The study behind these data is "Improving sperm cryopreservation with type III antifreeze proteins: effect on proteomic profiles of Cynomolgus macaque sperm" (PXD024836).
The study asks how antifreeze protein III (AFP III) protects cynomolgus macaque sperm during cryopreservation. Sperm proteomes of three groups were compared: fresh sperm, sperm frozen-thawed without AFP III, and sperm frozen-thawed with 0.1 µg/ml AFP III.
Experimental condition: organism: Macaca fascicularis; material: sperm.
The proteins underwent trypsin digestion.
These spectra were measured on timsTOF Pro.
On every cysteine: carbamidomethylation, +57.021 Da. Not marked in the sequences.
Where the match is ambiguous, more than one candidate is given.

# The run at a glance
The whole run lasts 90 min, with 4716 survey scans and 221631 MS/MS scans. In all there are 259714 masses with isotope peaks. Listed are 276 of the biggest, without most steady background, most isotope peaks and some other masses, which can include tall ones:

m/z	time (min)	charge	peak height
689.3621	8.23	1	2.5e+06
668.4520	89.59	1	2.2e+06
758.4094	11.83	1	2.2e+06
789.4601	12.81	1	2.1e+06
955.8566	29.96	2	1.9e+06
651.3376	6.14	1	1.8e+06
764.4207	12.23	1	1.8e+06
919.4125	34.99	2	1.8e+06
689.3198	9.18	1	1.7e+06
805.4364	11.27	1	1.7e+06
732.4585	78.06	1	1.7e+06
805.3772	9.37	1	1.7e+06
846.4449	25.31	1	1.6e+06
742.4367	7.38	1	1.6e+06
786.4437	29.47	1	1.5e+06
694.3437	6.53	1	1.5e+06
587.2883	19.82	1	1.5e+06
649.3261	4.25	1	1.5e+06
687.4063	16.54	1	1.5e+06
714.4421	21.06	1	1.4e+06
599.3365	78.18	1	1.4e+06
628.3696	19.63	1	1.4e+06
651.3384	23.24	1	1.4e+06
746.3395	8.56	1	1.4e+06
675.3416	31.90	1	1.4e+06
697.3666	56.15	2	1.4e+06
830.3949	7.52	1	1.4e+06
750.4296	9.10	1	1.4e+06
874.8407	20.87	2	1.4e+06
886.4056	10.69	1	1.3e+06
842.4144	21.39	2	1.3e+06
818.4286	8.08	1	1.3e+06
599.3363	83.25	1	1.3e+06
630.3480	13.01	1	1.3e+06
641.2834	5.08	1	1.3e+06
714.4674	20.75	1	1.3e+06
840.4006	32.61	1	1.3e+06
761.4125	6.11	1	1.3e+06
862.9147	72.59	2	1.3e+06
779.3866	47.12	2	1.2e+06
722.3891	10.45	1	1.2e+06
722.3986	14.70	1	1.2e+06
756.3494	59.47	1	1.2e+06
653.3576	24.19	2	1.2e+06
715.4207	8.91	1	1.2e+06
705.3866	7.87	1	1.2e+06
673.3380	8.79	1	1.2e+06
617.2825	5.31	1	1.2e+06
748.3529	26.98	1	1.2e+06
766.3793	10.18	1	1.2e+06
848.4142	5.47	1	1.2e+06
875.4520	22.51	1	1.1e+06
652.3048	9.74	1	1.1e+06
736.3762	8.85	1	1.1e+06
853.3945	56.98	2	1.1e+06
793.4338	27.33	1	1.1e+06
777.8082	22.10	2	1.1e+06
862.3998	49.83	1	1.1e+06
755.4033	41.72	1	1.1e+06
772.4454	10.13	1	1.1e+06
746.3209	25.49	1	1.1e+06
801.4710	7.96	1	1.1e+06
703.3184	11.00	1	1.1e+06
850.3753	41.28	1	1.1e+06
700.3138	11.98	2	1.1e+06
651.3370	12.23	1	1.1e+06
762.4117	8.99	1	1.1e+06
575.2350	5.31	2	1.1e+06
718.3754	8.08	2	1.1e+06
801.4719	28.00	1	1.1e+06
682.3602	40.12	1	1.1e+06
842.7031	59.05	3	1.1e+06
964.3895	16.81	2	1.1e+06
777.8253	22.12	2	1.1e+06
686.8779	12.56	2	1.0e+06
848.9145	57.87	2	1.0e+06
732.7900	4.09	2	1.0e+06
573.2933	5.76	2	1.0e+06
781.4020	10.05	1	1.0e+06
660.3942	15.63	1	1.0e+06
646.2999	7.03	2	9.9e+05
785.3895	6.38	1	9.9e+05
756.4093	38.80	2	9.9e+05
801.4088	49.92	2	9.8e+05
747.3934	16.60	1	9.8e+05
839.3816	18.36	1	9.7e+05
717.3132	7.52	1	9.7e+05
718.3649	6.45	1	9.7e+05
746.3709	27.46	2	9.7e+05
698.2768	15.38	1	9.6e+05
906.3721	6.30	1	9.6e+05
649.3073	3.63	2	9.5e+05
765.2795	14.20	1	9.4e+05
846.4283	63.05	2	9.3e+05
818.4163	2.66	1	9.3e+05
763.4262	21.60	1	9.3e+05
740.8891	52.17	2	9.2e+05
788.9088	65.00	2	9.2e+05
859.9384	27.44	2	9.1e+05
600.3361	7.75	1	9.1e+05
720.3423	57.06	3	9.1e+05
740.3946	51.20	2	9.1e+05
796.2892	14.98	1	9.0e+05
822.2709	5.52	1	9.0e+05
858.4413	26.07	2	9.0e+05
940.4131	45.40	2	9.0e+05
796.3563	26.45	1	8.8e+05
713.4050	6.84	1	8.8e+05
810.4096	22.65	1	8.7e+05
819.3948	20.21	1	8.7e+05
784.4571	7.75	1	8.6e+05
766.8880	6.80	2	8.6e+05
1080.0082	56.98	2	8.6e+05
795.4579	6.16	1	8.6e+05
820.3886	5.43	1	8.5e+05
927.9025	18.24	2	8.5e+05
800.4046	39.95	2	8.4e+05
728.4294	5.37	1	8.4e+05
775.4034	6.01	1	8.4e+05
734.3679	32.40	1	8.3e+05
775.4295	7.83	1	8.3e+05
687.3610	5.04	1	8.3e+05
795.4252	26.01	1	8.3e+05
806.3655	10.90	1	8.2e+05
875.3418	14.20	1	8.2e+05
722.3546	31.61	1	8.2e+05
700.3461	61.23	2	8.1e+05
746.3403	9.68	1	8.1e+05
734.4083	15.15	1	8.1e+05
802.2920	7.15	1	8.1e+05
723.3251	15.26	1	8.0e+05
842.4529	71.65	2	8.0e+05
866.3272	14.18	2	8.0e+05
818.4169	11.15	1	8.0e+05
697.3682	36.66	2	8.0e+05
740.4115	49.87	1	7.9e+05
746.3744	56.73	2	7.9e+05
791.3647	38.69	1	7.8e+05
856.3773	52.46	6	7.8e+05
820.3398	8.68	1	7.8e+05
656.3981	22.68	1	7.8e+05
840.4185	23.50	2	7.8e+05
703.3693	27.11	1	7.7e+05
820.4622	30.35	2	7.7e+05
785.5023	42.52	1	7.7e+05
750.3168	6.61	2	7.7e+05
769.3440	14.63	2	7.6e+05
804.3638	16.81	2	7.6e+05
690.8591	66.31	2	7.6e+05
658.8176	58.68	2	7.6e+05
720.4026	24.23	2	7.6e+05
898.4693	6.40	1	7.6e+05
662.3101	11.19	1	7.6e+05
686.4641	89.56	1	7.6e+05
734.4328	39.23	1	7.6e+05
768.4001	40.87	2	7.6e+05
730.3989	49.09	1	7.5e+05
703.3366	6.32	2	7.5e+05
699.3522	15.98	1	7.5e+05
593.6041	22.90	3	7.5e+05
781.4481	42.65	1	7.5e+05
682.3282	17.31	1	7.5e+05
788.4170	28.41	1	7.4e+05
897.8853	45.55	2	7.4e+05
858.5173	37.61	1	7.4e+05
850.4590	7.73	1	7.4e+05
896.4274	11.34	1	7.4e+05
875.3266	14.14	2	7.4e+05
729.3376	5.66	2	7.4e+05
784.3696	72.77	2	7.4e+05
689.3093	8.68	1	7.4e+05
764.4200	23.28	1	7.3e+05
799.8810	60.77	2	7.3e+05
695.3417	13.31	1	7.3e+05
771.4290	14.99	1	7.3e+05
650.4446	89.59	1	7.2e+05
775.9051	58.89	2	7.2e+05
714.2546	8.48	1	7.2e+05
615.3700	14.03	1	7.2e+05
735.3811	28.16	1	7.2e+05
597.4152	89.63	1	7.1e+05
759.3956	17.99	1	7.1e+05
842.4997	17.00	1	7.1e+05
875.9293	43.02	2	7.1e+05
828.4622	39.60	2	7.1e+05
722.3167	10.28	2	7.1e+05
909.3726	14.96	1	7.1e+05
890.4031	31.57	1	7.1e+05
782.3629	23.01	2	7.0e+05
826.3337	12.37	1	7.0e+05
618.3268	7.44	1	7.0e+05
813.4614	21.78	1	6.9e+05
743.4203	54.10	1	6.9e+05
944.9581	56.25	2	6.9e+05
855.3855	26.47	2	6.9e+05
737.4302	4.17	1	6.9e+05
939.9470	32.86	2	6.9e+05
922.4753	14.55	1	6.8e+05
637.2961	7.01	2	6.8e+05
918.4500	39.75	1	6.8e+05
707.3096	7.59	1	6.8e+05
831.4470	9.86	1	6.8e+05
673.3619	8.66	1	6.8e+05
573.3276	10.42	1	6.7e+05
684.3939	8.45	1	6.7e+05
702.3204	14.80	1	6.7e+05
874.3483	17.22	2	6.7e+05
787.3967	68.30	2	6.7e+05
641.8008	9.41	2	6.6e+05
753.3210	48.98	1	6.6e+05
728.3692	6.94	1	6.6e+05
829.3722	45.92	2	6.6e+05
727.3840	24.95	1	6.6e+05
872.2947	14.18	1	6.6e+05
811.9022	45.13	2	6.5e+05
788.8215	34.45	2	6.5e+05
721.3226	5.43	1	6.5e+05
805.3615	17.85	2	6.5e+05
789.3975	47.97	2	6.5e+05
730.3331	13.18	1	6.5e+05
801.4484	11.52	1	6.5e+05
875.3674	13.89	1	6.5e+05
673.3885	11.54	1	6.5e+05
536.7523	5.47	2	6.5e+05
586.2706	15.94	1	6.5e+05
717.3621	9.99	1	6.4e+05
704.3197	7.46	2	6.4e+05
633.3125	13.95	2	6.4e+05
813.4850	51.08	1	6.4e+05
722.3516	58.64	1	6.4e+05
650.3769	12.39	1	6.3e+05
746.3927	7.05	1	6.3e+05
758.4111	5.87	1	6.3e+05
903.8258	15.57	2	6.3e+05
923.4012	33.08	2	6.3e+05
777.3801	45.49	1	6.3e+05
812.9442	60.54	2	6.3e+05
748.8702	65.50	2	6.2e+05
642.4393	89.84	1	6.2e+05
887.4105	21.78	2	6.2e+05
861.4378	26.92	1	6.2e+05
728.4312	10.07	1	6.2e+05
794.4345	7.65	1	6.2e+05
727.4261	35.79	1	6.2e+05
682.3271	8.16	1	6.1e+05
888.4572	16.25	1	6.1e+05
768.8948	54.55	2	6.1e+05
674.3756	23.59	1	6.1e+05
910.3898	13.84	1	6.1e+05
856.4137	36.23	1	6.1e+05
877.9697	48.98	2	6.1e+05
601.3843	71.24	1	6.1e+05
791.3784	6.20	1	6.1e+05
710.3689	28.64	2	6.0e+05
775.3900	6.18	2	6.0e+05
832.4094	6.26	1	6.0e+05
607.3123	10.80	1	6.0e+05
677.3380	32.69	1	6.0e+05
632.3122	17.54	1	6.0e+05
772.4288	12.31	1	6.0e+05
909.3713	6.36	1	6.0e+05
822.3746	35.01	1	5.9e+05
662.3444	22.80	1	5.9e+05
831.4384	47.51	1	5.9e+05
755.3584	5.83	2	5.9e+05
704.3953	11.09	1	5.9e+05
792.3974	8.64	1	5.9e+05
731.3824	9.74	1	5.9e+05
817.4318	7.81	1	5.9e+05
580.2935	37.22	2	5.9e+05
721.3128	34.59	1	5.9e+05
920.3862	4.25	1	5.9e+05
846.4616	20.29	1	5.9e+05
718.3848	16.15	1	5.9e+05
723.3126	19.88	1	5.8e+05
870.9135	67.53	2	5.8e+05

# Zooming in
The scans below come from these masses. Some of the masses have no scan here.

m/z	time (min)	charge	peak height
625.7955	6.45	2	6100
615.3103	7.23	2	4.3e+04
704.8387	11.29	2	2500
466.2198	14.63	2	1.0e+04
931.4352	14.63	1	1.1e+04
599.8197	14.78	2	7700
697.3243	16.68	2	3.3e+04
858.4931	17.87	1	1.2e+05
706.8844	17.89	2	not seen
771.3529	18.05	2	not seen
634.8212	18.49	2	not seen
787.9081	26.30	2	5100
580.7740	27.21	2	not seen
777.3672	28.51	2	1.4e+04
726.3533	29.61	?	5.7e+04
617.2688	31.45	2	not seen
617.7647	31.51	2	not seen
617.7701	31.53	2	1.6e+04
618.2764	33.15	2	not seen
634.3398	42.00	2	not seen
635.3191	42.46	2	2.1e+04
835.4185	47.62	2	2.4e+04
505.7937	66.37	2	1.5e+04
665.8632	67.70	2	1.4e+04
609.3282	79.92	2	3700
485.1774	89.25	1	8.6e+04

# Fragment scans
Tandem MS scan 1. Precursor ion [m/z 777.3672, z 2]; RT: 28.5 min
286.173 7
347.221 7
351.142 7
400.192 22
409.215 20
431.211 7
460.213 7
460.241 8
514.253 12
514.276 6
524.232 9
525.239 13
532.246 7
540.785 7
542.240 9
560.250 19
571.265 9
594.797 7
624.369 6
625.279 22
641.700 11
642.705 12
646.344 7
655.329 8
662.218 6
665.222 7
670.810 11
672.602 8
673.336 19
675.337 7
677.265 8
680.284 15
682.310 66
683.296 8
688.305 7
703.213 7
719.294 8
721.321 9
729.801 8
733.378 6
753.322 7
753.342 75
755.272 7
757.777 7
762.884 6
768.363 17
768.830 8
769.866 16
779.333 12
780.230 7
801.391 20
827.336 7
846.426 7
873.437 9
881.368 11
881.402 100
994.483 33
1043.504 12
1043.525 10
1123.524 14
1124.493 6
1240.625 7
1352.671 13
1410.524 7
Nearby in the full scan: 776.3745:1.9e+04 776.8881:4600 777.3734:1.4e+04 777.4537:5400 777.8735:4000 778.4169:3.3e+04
Leading candidate: LTSEELQAGTDFSR
How sure: 90%
Other candidates: -
Labelled peaks:
881.40,y(8)
753.34,y(7)
682.31,y(6)
994.48,y(9)
409.22,y(3)
801.39,b(7)
673.34,b(6)
560.25,b(5)
768.36,parent-H2O++
1123.52,y(10)
542.24,b(5)-H2O
655.33,b(6)-H2O
431.21,b(4)

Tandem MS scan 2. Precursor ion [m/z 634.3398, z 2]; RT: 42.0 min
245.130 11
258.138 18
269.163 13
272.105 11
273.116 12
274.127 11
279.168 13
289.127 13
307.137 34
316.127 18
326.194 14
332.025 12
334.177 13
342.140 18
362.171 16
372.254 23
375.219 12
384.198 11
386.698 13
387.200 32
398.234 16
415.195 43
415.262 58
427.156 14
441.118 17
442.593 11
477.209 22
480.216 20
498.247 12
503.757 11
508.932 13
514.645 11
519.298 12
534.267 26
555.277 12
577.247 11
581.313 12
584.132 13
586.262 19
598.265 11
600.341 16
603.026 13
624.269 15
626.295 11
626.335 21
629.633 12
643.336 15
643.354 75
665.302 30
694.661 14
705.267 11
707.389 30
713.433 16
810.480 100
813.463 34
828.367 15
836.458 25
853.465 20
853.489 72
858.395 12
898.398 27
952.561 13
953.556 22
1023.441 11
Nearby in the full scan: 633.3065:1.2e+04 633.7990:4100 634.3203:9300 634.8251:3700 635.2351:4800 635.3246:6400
Leading candidate: SPMVPLPMPK(+43.01)K
How sure: 35%
Other candidates: -
Labelled peaks:
643.35,y(5)
853.49,y(7)
415.26,y(3)
415.20,b(4)
387.20,a(4)
707.39,internal PLPMPK(+43.01)
836.46,y(7)-NH3
626.34,y(5)-NH3
316.13,b(3)
398.23,y(3)-NH3
952.56,y(8)

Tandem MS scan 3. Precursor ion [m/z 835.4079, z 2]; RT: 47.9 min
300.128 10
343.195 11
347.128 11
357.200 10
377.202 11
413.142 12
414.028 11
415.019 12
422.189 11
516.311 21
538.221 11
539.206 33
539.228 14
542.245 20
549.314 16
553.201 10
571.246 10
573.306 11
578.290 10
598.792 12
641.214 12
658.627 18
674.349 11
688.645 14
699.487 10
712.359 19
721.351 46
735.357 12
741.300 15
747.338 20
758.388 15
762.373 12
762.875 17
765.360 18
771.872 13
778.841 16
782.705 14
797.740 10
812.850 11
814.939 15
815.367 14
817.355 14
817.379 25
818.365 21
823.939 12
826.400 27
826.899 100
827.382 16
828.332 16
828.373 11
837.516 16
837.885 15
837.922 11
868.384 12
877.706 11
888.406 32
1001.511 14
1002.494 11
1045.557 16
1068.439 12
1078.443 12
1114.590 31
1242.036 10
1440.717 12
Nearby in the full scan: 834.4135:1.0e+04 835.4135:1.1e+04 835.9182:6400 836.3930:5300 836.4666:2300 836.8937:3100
Leading candidate: QTPNDLLAAGFEEHK
How sure: 70%
Other candidates: -
Labelled peaks:
826.90,parent-NH3++
539.21,b(5)-NH3
888.41,y(8)
1114.59,y(10)
826.40,parent-H2O++
817.38,y(7)
712.36,y(13)-NH3++
762.88,y(14)-NH3++
1001.51,y(9)
762.37,b(14)++
1440.72,y(13)
538.22,b(5)-H2O

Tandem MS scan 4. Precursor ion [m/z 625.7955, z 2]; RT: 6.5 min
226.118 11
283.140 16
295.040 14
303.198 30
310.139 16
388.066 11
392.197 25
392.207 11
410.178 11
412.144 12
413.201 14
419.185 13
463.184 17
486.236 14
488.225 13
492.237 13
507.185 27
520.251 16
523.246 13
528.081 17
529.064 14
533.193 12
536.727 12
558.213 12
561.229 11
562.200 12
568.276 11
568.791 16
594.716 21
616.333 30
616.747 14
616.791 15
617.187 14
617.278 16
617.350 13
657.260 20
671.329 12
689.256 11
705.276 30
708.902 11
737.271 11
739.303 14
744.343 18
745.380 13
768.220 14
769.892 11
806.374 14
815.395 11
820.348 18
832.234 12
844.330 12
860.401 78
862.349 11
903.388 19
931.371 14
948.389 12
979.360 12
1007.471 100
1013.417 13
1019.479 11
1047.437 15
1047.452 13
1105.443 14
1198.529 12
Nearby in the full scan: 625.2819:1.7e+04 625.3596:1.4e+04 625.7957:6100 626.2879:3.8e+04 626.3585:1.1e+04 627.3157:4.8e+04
Leading candidate: DKFDENAQVGK
How sure: 99%
Other candidates: -
Labelled peaks:
1007.47,y(9)
860.40,y(8)
303.20,y(3)
616.33,y(6)
820.35,b(7)
617.28,parent-NH3++
616.79,parent-H2O++
931.37,b(8)-NH3
745.38,y(7)
1047.45,b(9)
948.39,b(8)
568.28,y(10)++
226.12,b(2)-H2O

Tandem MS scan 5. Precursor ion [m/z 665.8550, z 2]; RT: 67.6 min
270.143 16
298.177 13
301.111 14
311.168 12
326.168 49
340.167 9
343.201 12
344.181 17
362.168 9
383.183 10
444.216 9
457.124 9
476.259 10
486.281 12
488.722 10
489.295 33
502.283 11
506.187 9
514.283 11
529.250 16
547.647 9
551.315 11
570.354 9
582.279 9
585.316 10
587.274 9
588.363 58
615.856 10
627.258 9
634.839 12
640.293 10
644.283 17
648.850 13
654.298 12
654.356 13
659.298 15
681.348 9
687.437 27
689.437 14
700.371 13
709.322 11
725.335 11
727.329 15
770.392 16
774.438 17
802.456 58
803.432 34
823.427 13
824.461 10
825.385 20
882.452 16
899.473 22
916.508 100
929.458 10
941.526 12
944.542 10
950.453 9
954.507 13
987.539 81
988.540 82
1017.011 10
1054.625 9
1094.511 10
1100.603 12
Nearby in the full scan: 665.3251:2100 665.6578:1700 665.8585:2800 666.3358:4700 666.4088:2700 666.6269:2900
Leading candidate: ETIANDVVSLAAK
How sure: 99%
Other candidates: -
Labelled peaks:
916.51,y(9)
988.54,y(10) M+1
987.54,y(10)
802.46,y(8)
588.36,y(6)
326.17,b(3)-H2O
489.30,y(5)
687.44,y(7)
899.47,y(9)-NH3
825.39,b(8)-NH3
344.18,b(3)
644.28,b(6)
529.25,b(5)
301.11,internal AND
1100.60,y(11)
725.34,b(7)-H2O
929.46,b(9)
627.26,b(6)-NH3
570.35,y(6)-H2O

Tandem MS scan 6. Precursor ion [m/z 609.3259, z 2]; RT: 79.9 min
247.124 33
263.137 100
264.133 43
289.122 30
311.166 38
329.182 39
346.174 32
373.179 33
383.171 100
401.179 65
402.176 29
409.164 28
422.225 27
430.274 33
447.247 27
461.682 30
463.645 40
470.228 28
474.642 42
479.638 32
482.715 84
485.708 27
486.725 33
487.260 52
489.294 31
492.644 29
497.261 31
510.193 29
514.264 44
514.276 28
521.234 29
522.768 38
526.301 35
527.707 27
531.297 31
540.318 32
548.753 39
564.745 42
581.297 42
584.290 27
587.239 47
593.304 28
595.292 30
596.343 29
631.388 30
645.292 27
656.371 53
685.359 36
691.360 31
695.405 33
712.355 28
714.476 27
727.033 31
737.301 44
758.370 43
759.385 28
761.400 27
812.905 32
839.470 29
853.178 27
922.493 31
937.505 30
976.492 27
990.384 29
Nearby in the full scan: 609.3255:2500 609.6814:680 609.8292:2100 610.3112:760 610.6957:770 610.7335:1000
Leading candidate: ISAGLPMATIPF
How sure: 50%
Other candidates: -
Labelled peaks:
263.14,y(2)
329.18,b(4)
311.17,b(4)-H2O
937.51,b(10)-H2O

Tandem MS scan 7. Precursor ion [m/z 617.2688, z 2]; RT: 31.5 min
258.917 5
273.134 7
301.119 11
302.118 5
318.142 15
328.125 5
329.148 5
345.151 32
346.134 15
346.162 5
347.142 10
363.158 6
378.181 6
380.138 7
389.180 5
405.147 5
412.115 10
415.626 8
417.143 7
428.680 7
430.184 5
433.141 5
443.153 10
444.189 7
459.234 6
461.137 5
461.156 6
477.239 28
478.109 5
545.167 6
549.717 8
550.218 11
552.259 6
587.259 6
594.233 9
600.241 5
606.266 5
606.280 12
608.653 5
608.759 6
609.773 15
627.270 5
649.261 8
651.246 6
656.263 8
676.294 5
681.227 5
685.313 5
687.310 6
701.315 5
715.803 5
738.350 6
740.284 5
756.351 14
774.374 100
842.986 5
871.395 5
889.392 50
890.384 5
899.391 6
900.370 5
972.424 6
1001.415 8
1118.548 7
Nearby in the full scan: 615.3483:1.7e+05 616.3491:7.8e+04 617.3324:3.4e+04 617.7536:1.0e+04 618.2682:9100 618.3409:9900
Leading candidate: T(-18.01)NFDPAEWGSK
How sure: 35%
Other candidates: -
Labelled peaks:
774.37,y(7)
889.39,y(8)
345.15,b(3)
477.24,y(4)
756.35,y(7)-H2O
606.28,y(5)
443.15,b(4)-NH3
459.23,y(4)-H2O
608.76,parent-NH3++
328.13,b(3)-NH3
740.28,b(7)-NH3

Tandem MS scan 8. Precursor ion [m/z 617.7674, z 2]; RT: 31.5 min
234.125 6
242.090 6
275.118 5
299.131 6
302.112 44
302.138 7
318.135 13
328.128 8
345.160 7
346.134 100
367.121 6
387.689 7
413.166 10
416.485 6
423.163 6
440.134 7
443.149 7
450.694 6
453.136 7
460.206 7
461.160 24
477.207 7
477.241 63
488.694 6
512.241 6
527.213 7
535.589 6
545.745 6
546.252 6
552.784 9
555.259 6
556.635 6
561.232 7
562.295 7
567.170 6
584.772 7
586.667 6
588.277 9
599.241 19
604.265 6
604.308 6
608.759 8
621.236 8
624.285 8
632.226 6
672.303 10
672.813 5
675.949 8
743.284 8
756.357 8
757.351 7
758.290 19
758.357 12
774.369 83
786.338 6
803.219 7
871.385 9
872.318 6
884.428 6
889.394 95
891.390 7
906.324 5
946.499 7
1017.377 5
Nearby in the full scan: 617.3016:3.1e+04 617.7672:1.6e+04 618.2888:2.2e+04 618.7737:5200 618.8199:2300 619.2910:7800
Leading candidate: TN(-17.03)FDPAEWGSK
How sure: 40%
Other candidates: -
Labelled peaks:
346.13,b(3)
889.39,y(8)
774.37,y(7)
477.24,y(4)
461.16,b(4)
758.29,b(7)
871.39,y(8)-H2O
756.36,y(7)-H2O
608.76,parent-H2O++
328.13,b(3)-H2O
387.69,y(7)++
443.15,b(4)-H2O

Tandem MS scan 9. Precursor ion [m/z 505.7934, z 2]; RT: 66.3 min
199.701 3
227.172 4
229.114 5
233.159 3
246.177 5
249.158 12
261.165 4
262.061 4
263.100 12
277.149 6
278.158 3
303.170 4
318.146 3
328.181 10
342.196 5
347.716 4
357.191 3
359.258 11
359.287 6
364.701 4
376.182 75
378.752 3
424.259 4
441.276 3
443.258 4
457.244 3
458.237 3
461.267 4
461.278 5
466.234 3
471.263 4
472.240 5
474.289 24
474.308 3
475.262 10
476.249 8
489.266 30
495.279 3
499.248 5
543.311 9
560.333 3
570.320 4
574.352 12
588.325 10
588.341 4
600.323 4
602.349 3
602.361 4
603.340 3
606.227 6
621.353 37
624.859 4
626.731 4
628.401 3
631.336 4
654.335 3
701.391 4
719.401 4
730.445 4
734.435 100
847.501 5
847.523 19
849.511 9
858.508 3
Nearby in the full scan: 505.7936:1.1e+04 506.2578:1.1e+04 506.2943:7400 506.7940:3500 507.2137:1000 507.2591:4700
Leading candidate: YLLFDLVK
How sure: 99%
Other candidates: -
Labelled peaks:
734.44,y(6)
376.18,internal LFD
621.35,y(5)
489.27,internal LLFD
474.29,y(4)
847.52,y(7)
249.16,a(2)
359.26,y(3)
328.18,internal DLV
277.15,b(2)
246.18,y(2)
424.26,y(7)++
603.34,y(5)-H2O

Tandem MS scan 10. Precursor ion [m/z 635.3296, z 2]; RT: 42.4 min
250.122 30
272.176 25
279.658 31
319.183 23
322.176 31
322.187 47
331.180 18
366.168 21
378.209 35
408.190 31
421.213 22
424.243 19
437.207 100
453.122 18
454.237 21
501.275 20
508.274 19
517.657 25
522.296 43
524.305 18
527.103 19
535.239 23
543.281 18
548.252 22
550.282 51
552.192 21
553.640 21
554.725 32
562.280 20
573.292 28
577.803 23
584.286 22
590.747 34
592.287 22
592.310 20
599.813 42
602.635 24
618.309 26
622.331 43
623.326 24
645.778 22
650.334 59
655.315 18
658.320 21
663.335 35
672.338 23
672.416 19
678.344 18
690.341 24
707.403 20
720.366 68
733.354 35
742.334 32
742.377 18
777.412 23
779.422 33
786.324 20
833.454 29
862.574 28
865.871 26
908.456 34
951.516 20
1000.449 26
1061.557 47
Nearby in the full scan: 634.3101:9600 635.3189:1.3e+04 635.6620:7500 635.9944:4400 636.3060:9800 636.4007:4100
Leading candidate: AHLDIAGVMTNK
How sure: 99%
Other candidates: -
Labelled peaks:
437.21,b(4)
720.37,y(7)
322.19,b(3)
1061.56,y(10)
599.81,y(11)++
908.46,b(9)
833.45,y(8)
777.41,b(8)
562.28,b(11)++
592.31,y(5)
678.34,b(7)

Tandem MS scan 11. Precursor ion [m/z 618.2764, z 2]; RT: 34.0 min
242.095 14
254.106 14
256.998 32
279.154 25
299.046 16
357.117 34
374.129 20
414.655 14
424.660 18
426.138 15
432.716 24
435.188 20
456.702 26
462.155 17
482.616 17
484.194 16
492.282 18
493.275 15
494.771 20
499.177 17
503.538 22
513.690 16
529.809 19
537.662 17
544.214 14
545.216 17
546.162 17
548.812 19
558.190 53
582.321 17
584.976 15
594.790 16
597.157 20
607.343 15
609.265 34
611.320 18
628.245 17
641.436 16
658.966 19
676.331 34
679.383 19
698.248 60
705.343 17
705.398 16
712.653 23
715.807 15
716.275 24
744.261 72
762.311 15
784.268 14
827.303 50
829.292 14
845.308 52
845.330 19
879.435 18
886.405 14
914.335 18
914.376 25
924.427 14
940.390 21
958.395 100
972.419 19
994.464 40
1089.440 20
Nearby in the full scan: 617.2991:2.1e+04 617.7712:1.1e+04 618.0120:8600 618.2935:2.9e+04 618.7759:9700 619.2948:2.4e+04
Leading candidate: unidentified

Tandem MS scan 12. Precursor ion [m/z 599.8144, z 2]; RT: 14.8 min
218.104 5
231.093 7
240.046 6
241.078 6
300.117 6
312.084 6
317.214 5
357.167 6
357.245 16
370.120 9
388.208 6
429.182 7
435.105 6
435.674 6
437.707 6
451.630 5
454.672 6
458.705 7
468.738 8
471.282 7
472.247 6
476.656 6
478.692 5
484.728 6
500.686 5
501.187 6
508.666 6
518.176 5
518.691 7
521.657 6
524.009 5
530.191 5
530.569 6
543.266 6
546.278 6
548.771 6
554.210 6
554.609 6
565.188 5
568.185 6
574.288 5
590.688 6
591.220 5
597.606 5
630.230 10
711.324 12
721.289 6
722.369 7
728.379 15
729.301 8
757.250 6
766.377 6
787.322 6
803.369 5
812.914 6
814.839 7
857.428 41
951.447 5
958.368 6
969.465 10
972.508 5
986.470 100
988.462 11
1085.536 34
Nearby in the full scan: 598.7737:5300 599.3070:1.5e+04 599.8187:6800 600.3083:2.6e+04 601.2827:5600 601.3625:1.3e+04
Leading candidate: IVEEEQNPLK
How sure: 99%
Other candidates: -
Labelled peaks:
986.47,y(8)
857.43,y(7)
1085.54,y(9)
357.25,y(3)
728.38,y(6)
484.73,y(8)-H2O++
501.19,internal EEQN
543.27,y(9)++

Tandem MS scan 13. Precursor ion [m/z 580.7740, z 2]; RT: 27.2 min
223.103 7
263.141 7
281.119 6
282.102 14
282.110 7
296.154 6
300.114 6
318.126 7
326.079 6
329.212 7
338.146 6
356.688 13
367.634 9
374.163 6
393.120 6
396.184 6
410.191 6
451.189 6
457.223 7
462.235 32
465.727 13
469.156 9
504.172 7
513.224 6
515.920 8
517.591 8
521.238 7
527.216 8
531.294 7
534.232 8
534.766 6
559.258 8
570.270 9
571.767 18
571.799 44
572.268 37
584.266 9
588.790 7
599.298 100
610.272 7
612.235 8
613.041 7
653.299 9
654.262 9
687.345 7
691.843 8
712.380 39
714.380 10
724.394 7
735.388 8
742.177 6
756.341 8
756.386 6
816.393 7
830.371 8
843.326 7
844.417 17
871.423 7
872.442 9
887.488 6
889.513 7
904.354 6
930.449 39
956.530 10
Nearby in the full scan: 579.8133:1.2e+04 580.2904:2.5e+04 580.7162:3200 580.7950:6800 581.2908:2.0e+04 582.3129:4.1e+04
Leading candidate: ETSMIHWTR
How sure: 98%
Other candidates: -
Labelled peaks:
599.30,y(4)
712.38,y(5)
930.45,y(7)
462.24,y(3)
571.77,parent-H2O++
465.73,y(7)++
318.13,b(3)
300.11,b(3)-H2O

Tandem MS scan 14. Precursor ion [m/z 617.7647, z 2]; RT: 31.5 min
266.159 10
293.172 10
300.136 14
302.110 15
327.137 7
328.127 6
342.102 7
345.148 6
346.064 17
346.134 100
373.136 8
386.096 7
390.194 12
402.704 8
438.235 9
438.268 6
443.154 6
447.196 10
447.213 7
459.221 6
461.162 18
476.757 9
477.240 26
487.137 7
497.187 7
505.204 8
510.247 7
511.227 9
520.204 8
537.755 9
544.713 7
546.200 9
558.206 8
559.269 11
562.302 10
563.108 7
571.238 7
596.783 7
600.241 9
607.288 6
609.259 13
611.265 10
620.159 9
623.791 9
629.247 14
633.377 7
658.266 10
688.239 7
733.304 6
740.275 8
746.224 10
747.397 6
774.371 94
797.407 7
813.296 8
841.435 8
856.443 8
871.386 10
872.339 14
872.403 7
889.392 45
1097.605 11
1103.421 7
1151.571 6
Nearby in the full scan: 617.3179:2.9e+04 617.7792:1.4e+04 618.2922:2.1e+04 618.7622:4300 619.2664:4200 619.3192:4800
Leading candidate: TN(-17.03)FDPAEWGSK
How sure: 40%
Other candidates: -
Labelled peaks:
346.13,b(3)
774.37,y(7)
889.39,y(8)
477.24,y(4)
461.16,b(4)
629.25,b(6)
609.26,parent-NH3++
871.39,y(8)-H2O
558.21,b(5)
740.28,b(7)-H2O
459.22,y(4)-H2O
443.15,b(4)-H2O
328.13,b(3)-H2O

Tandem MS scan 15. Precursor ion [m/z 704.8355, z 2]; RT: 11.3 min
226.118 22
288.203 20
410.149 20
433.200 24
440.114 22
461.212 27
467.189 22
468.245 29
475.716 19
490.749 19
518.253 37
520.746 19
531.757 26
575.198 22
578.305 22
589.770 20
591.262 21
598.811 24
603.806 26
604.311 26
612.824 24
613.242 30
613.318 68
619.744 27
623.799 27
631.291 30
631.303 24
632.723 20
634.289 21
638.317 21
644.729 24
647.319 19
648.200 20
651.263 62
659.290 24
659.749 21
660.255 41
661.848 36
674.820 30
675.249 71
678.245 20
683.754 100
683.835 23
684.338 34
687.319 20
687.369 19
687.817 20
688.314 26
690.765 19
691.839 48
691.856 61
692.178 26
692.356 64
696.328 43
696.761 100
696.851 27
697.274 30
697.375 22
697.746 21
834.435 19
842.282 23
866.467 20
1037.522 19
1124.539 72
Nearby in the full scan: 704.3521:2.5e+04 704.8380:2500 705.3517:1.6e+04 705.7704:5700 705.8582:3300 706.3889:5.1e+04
Leading candidate: FHSQQALEYGTK
How sure: 45%
Other candidates: -
Labelled peaks:
1124.54,y(10)
692.36,y(6)-H2O
696.33,parent-NH3++
468.25,y(4)
631.30,y(11)++
1037.52,y(9)

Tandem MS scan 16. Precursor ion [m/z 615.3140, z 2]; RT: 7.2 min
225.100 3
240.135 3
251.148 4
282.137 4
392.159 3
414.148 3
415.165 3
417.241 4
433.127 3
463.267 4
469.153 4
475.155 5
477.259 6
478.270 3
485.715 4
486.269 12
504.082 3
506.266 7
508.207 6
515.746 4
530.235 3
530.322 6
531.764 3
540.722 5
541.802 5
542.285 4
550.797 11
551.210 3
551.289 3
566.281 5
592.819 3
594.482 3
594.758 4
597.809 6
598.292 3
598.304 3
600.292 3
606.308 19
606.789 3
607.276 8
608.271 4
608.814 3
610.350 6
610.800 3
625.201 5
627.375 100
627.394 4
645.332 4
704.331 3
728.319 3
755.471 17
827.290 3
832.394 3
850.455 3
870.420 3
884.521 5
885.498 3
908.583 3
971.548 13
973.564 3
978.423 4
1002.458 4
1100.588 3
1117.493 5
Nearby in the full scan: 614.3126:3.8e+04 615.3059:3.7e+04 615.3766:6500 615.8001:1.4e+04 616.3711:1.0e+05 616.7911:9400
Leading candidate: EESEKPLIER
How sure: 99%
Other candidates: -
Labelled peaks:
627.38,y(5)
606.31,parent-H2O++
755.47,y(6)
971.55,y(8)
486.27,y(8)++
550.80,y(9)++
530.32,y(4)
610.35,y(5)-NH3
541.80,y(9)-H2O++
884.52,y(7)
475.16,b(4)
542.29,y(9)-NH3++
417.24,y(3)
1100.59,y(9)

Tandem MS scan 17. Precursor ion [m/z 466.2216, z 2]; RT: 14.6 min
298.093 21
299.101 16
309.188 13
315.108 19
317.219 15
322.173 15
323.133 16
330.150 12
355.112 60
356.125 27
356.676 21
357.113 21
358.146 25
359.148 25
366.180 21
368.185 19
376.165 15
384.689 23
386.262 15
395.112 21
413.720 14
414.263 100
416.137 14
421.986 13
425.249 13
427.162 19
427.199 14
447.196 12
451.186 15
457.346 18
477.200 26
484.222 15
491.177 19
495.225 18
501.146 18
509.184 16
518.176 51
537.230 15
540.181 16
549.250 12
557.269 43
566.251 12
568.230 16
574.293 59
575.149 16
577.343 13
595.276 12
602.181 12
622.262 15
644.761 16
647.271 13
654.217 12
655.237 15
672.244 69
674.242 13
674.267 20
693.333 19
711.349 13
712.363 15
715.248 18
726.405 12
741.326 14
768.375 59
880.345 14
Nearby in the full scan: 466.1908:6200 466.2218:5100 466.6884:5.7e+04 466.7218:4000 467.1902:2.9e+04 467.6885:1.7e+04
Leading candidate: YGHCPGLK
How sure: 99%
Other candidates: -
Labelled peaks:
414.26,y(4)
672.24,b(6)
355.11,internal GHC
574.29,y(5)
768.38,y(7)
518.18,b(4)
557.27,y(5)-NH3
358.15,b(3)
384.69,y(7)++
315.11,internal CPG
317.22,y(3)
711.35,y(6)
330.15,a(3)

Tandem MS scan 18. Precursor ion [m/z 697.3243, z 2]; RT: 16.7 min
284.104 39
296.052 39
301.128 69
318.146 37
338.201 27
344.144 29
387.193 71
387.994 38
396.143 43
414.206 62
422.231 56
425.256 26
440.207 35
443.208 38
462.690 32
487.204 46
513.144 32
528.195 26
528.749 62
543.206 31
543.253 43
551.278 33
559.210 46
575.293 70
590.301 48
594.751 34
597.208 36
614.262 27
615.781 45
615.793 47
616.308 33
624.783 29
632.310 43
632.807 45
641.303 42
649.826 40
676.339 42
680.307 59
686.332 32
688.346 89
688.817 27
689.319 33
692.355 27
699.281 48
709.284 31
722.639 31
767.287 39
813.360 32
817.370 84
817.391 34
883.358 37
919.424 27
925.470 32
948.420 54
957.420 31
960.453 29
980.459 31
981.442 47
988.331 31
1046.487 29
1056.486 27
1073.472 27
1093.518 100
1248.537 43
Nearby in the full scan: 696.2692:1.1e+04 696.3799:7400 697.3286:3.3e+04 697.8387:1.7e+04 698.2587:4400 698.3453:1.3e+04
Leading candidate: YHIYHEEFQK
How sure: 99%
Other candidates: -
Labelled peaks:
1093.52,y(8)
301.13,b(2)
414.21,b(3)
680.31,y(5)
422.23,y(3)
615.79,y(9)++
817.39,y(6)
689.32,parent-NH3++ M+1
551.28,y(4)
980.46,y(7)
688.82,parent-NH3++

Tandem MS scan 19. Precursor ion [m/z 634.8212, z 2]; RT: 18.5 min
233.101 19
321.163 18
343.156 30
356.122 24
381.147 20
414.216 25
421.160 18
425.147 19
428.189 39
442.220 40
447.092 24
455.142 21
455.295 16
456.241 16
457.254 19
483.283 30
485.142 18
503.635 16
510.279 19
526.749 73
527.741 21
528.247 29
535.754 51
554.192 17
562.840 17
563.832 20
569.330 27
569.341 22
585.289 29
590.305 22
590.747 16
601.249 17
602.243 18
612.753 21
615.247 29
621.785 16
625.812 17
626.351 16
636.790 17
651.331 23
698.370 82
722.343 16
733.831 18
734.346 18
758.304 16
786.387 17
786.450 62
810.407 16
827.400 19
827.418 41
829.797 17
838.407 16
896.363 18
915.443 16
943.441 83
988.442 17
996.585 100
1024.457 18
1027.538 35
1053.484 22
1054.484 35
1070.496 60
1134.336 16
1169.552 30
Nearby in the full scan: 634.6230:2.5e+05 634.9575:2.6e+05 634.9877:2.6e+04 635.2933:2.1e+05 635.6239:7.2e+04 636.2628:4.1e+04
Leading candidate: VVQDEEITAHK
How sure: 99%
Other candidates: -
Labelled peaks:
698.37,y(6)
526.75,y(9)-H2O++
1070.50,y(9)
535.75,y(9)++
827.42,y(7)
442.22,b(4)
343.16,internal VQD
1169.55,y(10)
585.29,y(10)++
414.22,y(7)++
569.34,y(5)
1053.48,y(9)-NH3
625.81,parent-H2O++
810.41,y(7)-NH3

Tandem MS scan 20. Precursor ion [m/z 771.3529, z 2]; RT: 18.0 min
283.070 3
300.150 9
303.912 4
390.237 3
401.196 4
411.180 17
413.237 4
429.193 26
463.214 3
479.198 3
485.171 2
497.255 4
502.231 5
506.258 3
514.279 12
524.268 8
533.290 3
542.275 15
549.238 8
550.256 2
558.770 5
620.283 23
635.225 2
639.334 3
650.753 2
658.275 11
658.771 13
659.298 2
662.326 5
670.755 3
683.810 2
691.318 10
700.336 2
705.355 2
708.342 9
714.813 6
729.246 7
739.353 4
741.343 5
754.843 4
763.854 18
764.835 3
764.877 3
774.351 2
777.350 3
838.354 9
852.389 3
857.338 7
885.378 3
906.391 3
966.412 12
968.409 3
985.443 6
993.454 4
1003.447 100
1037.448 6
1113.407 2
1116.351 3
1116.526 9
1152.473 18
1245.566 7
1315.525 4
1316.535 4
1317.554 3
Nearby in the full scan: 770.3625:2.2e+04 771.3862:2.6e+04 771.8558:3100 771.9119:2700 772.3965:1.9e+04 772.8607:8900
Leading candidate: ILYDAQM(+15.99)AASEEGK
How sure: 99%
Other candidates: -
Labelled peaks:
620.28,y(6)
1152.47,y(11)
658.77,y(12)++ M+1
966.41,y(9)
658.28,y(12)++
691.32,y(7)
838.35,y(8)
1037.45,y(10)
714.81,y(13)++
739.35,parent-CH4SO++
1316.54,y(12) M+1
993.45,b(9)
1315.53,y(12)
463.21,internal LYDA
390.24,b(3)
774.35,y(8)-CH4SO

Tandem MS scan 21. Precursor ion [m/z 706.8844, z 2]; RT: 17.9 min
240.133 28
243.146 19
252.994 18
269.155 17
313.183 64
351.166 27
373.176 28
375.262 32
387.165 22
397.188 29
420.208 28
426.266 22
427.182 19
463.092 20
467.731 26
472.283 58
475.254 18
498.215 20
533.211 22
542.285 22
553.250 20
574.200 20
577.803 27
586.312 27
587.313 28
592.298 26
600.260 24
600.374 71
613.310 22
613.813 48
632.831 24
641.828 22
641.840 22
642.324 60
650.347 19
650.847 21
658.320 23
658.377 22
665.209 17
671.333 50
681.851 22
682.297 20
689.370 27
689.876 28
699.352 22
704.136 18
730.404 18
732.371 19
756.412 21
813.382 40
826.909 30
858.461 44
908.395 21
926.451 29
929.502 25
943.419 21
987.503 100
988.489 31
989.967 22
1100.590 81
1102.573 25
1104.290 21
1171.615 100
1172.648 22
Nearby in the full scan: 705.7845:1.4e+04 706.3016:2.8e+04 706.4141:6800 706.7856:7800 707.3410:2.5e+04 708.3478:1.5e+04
Leading candidate: LQALEEEKPSLR
How sure: 99%
Other candidates: -
Labelled peaks:
1171.62,y(10)
987.50,y(8)
1100.59,y(9)
600.37,y(5)
313.18,b(3)
472.28,y(4)
858.46,y(7)
813.38,b(7)
577.80,y(10)-NH3++
586.31,y(10)++
641.84,y(11)-NH3++
542.29,y(9)-NH3++
426.27,b(4)
650.85,y(11)++ M+1
650.35,y(11)++

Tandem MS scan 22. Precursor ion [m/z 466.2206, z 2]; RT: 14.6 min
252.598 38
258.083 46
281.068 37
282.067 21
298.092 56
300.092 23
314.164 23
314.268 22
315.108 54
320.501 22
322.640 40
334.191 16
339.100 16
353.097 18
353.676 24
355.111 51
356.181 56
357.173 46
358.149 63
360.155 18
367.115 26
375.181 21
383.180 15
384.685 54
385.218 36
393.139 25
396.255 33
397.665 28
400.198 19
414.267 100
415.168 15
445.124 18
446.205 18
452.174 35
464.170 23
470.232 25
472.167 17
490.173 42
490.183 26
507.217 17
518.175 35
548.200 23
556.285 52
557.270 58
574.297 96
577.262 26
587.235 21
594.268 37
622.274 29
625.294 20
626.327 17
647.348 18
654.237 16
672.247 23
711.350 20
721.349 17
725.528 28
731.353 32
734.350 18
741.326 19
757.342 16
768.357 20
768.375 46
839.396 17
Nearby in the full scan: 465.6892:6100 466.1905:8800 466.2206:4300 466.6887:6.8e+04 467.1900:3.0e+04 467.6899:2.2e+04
The same precursor as scan 17 and at about the same time. Recurring here: that scan's b(3), b(4), b(6), y(4), y(5), y(6), y(7) and y(7)++.
Leading candidate: YGHCPGLK
How sure: 99%
Other candidates: -
Labelled peaks:
414.27,y(4)
574.30,y(5)
358.15,b(3)
557.27,y(5)-NH3
356.18,y(6)++
384.69,y(7)++
315.11,internal CPG
768.38,y(7)
518.18,b(4)
396.26,y(4)-H2O
490.18,a(4)
672.25,b(6)
711.35,y(6)
654.24,b(6)-H2O

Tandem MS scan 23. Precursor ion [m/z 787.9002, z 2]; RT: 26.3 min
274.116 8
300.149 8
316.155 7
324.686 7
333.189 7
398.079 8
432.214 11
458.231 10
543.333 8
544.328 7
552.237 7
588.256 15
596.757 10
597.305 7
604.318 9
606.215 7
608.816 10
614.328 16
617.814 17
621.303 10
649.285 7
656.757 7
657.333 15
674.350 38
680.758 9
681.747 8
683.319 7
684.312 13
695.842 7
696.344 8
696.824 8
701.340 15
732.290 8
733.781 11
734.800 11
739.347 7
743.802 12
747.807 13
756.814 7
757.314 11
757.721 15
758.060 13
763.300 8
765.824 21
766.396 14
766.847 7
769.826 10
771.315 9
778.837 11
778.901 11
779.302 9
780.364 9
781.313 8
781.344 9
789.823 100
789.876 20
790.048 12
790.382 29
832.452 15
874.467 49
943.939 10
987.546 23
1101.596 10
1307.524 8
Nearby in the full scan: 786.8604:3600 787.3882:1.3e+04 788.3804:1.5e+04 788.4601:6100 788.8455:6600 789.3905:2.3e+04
Leading candidate: ALDSSNLSLAK(+43.01)EQR
How sure: 40%
Other candidates: -
Labelled peaks:
874.47,y(7)
674.35,y(5)
987.55,y(8)
588.26,b(6)
701.34,b(7)
684.31,b(7)-NH3
432.21,y(3)
778.90,parent-H2O++
1101.60,y(9)
300.15,b(3)
696.34,y(12)++ M+1
695.84,y(12)++

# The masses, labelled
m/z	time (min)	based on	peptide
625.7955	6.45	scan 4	DKFDENAQVGK
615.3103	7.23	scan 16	EESEKPLIER
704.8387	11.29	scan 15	FHSQQALEYGTK (only a guess)
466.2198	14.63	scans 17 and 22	YGHCPGLK
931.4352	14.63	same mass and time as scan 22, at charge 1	YGHCPGLK
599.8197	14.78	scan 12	IVEEEQNPLK
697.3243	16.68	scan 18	YHIYHEEFQK
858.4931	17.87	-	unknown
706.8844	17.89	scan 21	LQALEEEKPSLR
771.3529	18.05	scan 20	ILYDAQM(+15.99)AASEEGK
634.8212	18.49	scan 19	VVQDEEITAHK
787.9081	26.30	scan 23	ALDSSNLSLAK(+43.01)EQR (only a guess)
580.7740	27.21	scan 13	ETSMIHWTR
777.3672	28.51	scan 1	LTSEELQAGTDFSR
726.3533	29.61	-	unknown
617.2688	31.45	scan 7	T(-18.01)NFDPAEWGSK (only a guess)
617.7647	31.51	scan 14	TN(-17.03)FDPAEWGSK (only a guess)
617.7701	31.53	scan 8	TN(-17.03)FDPAEWGSK (only a guess)
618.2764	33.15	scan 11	unknown
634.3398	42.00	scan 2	SPMVPLPMPK(+43.01)K (only a guess)
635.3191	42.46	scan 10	AHLDIAGVMTNK
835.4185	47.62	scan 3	QTPNDLLAAGFEEHK (uncertain)
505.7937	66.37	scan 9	YLLFDLVK
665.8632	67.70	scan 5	ETIANDVVSLAAK
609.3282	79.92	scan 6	ISAGLPMATIPF (uncertain)
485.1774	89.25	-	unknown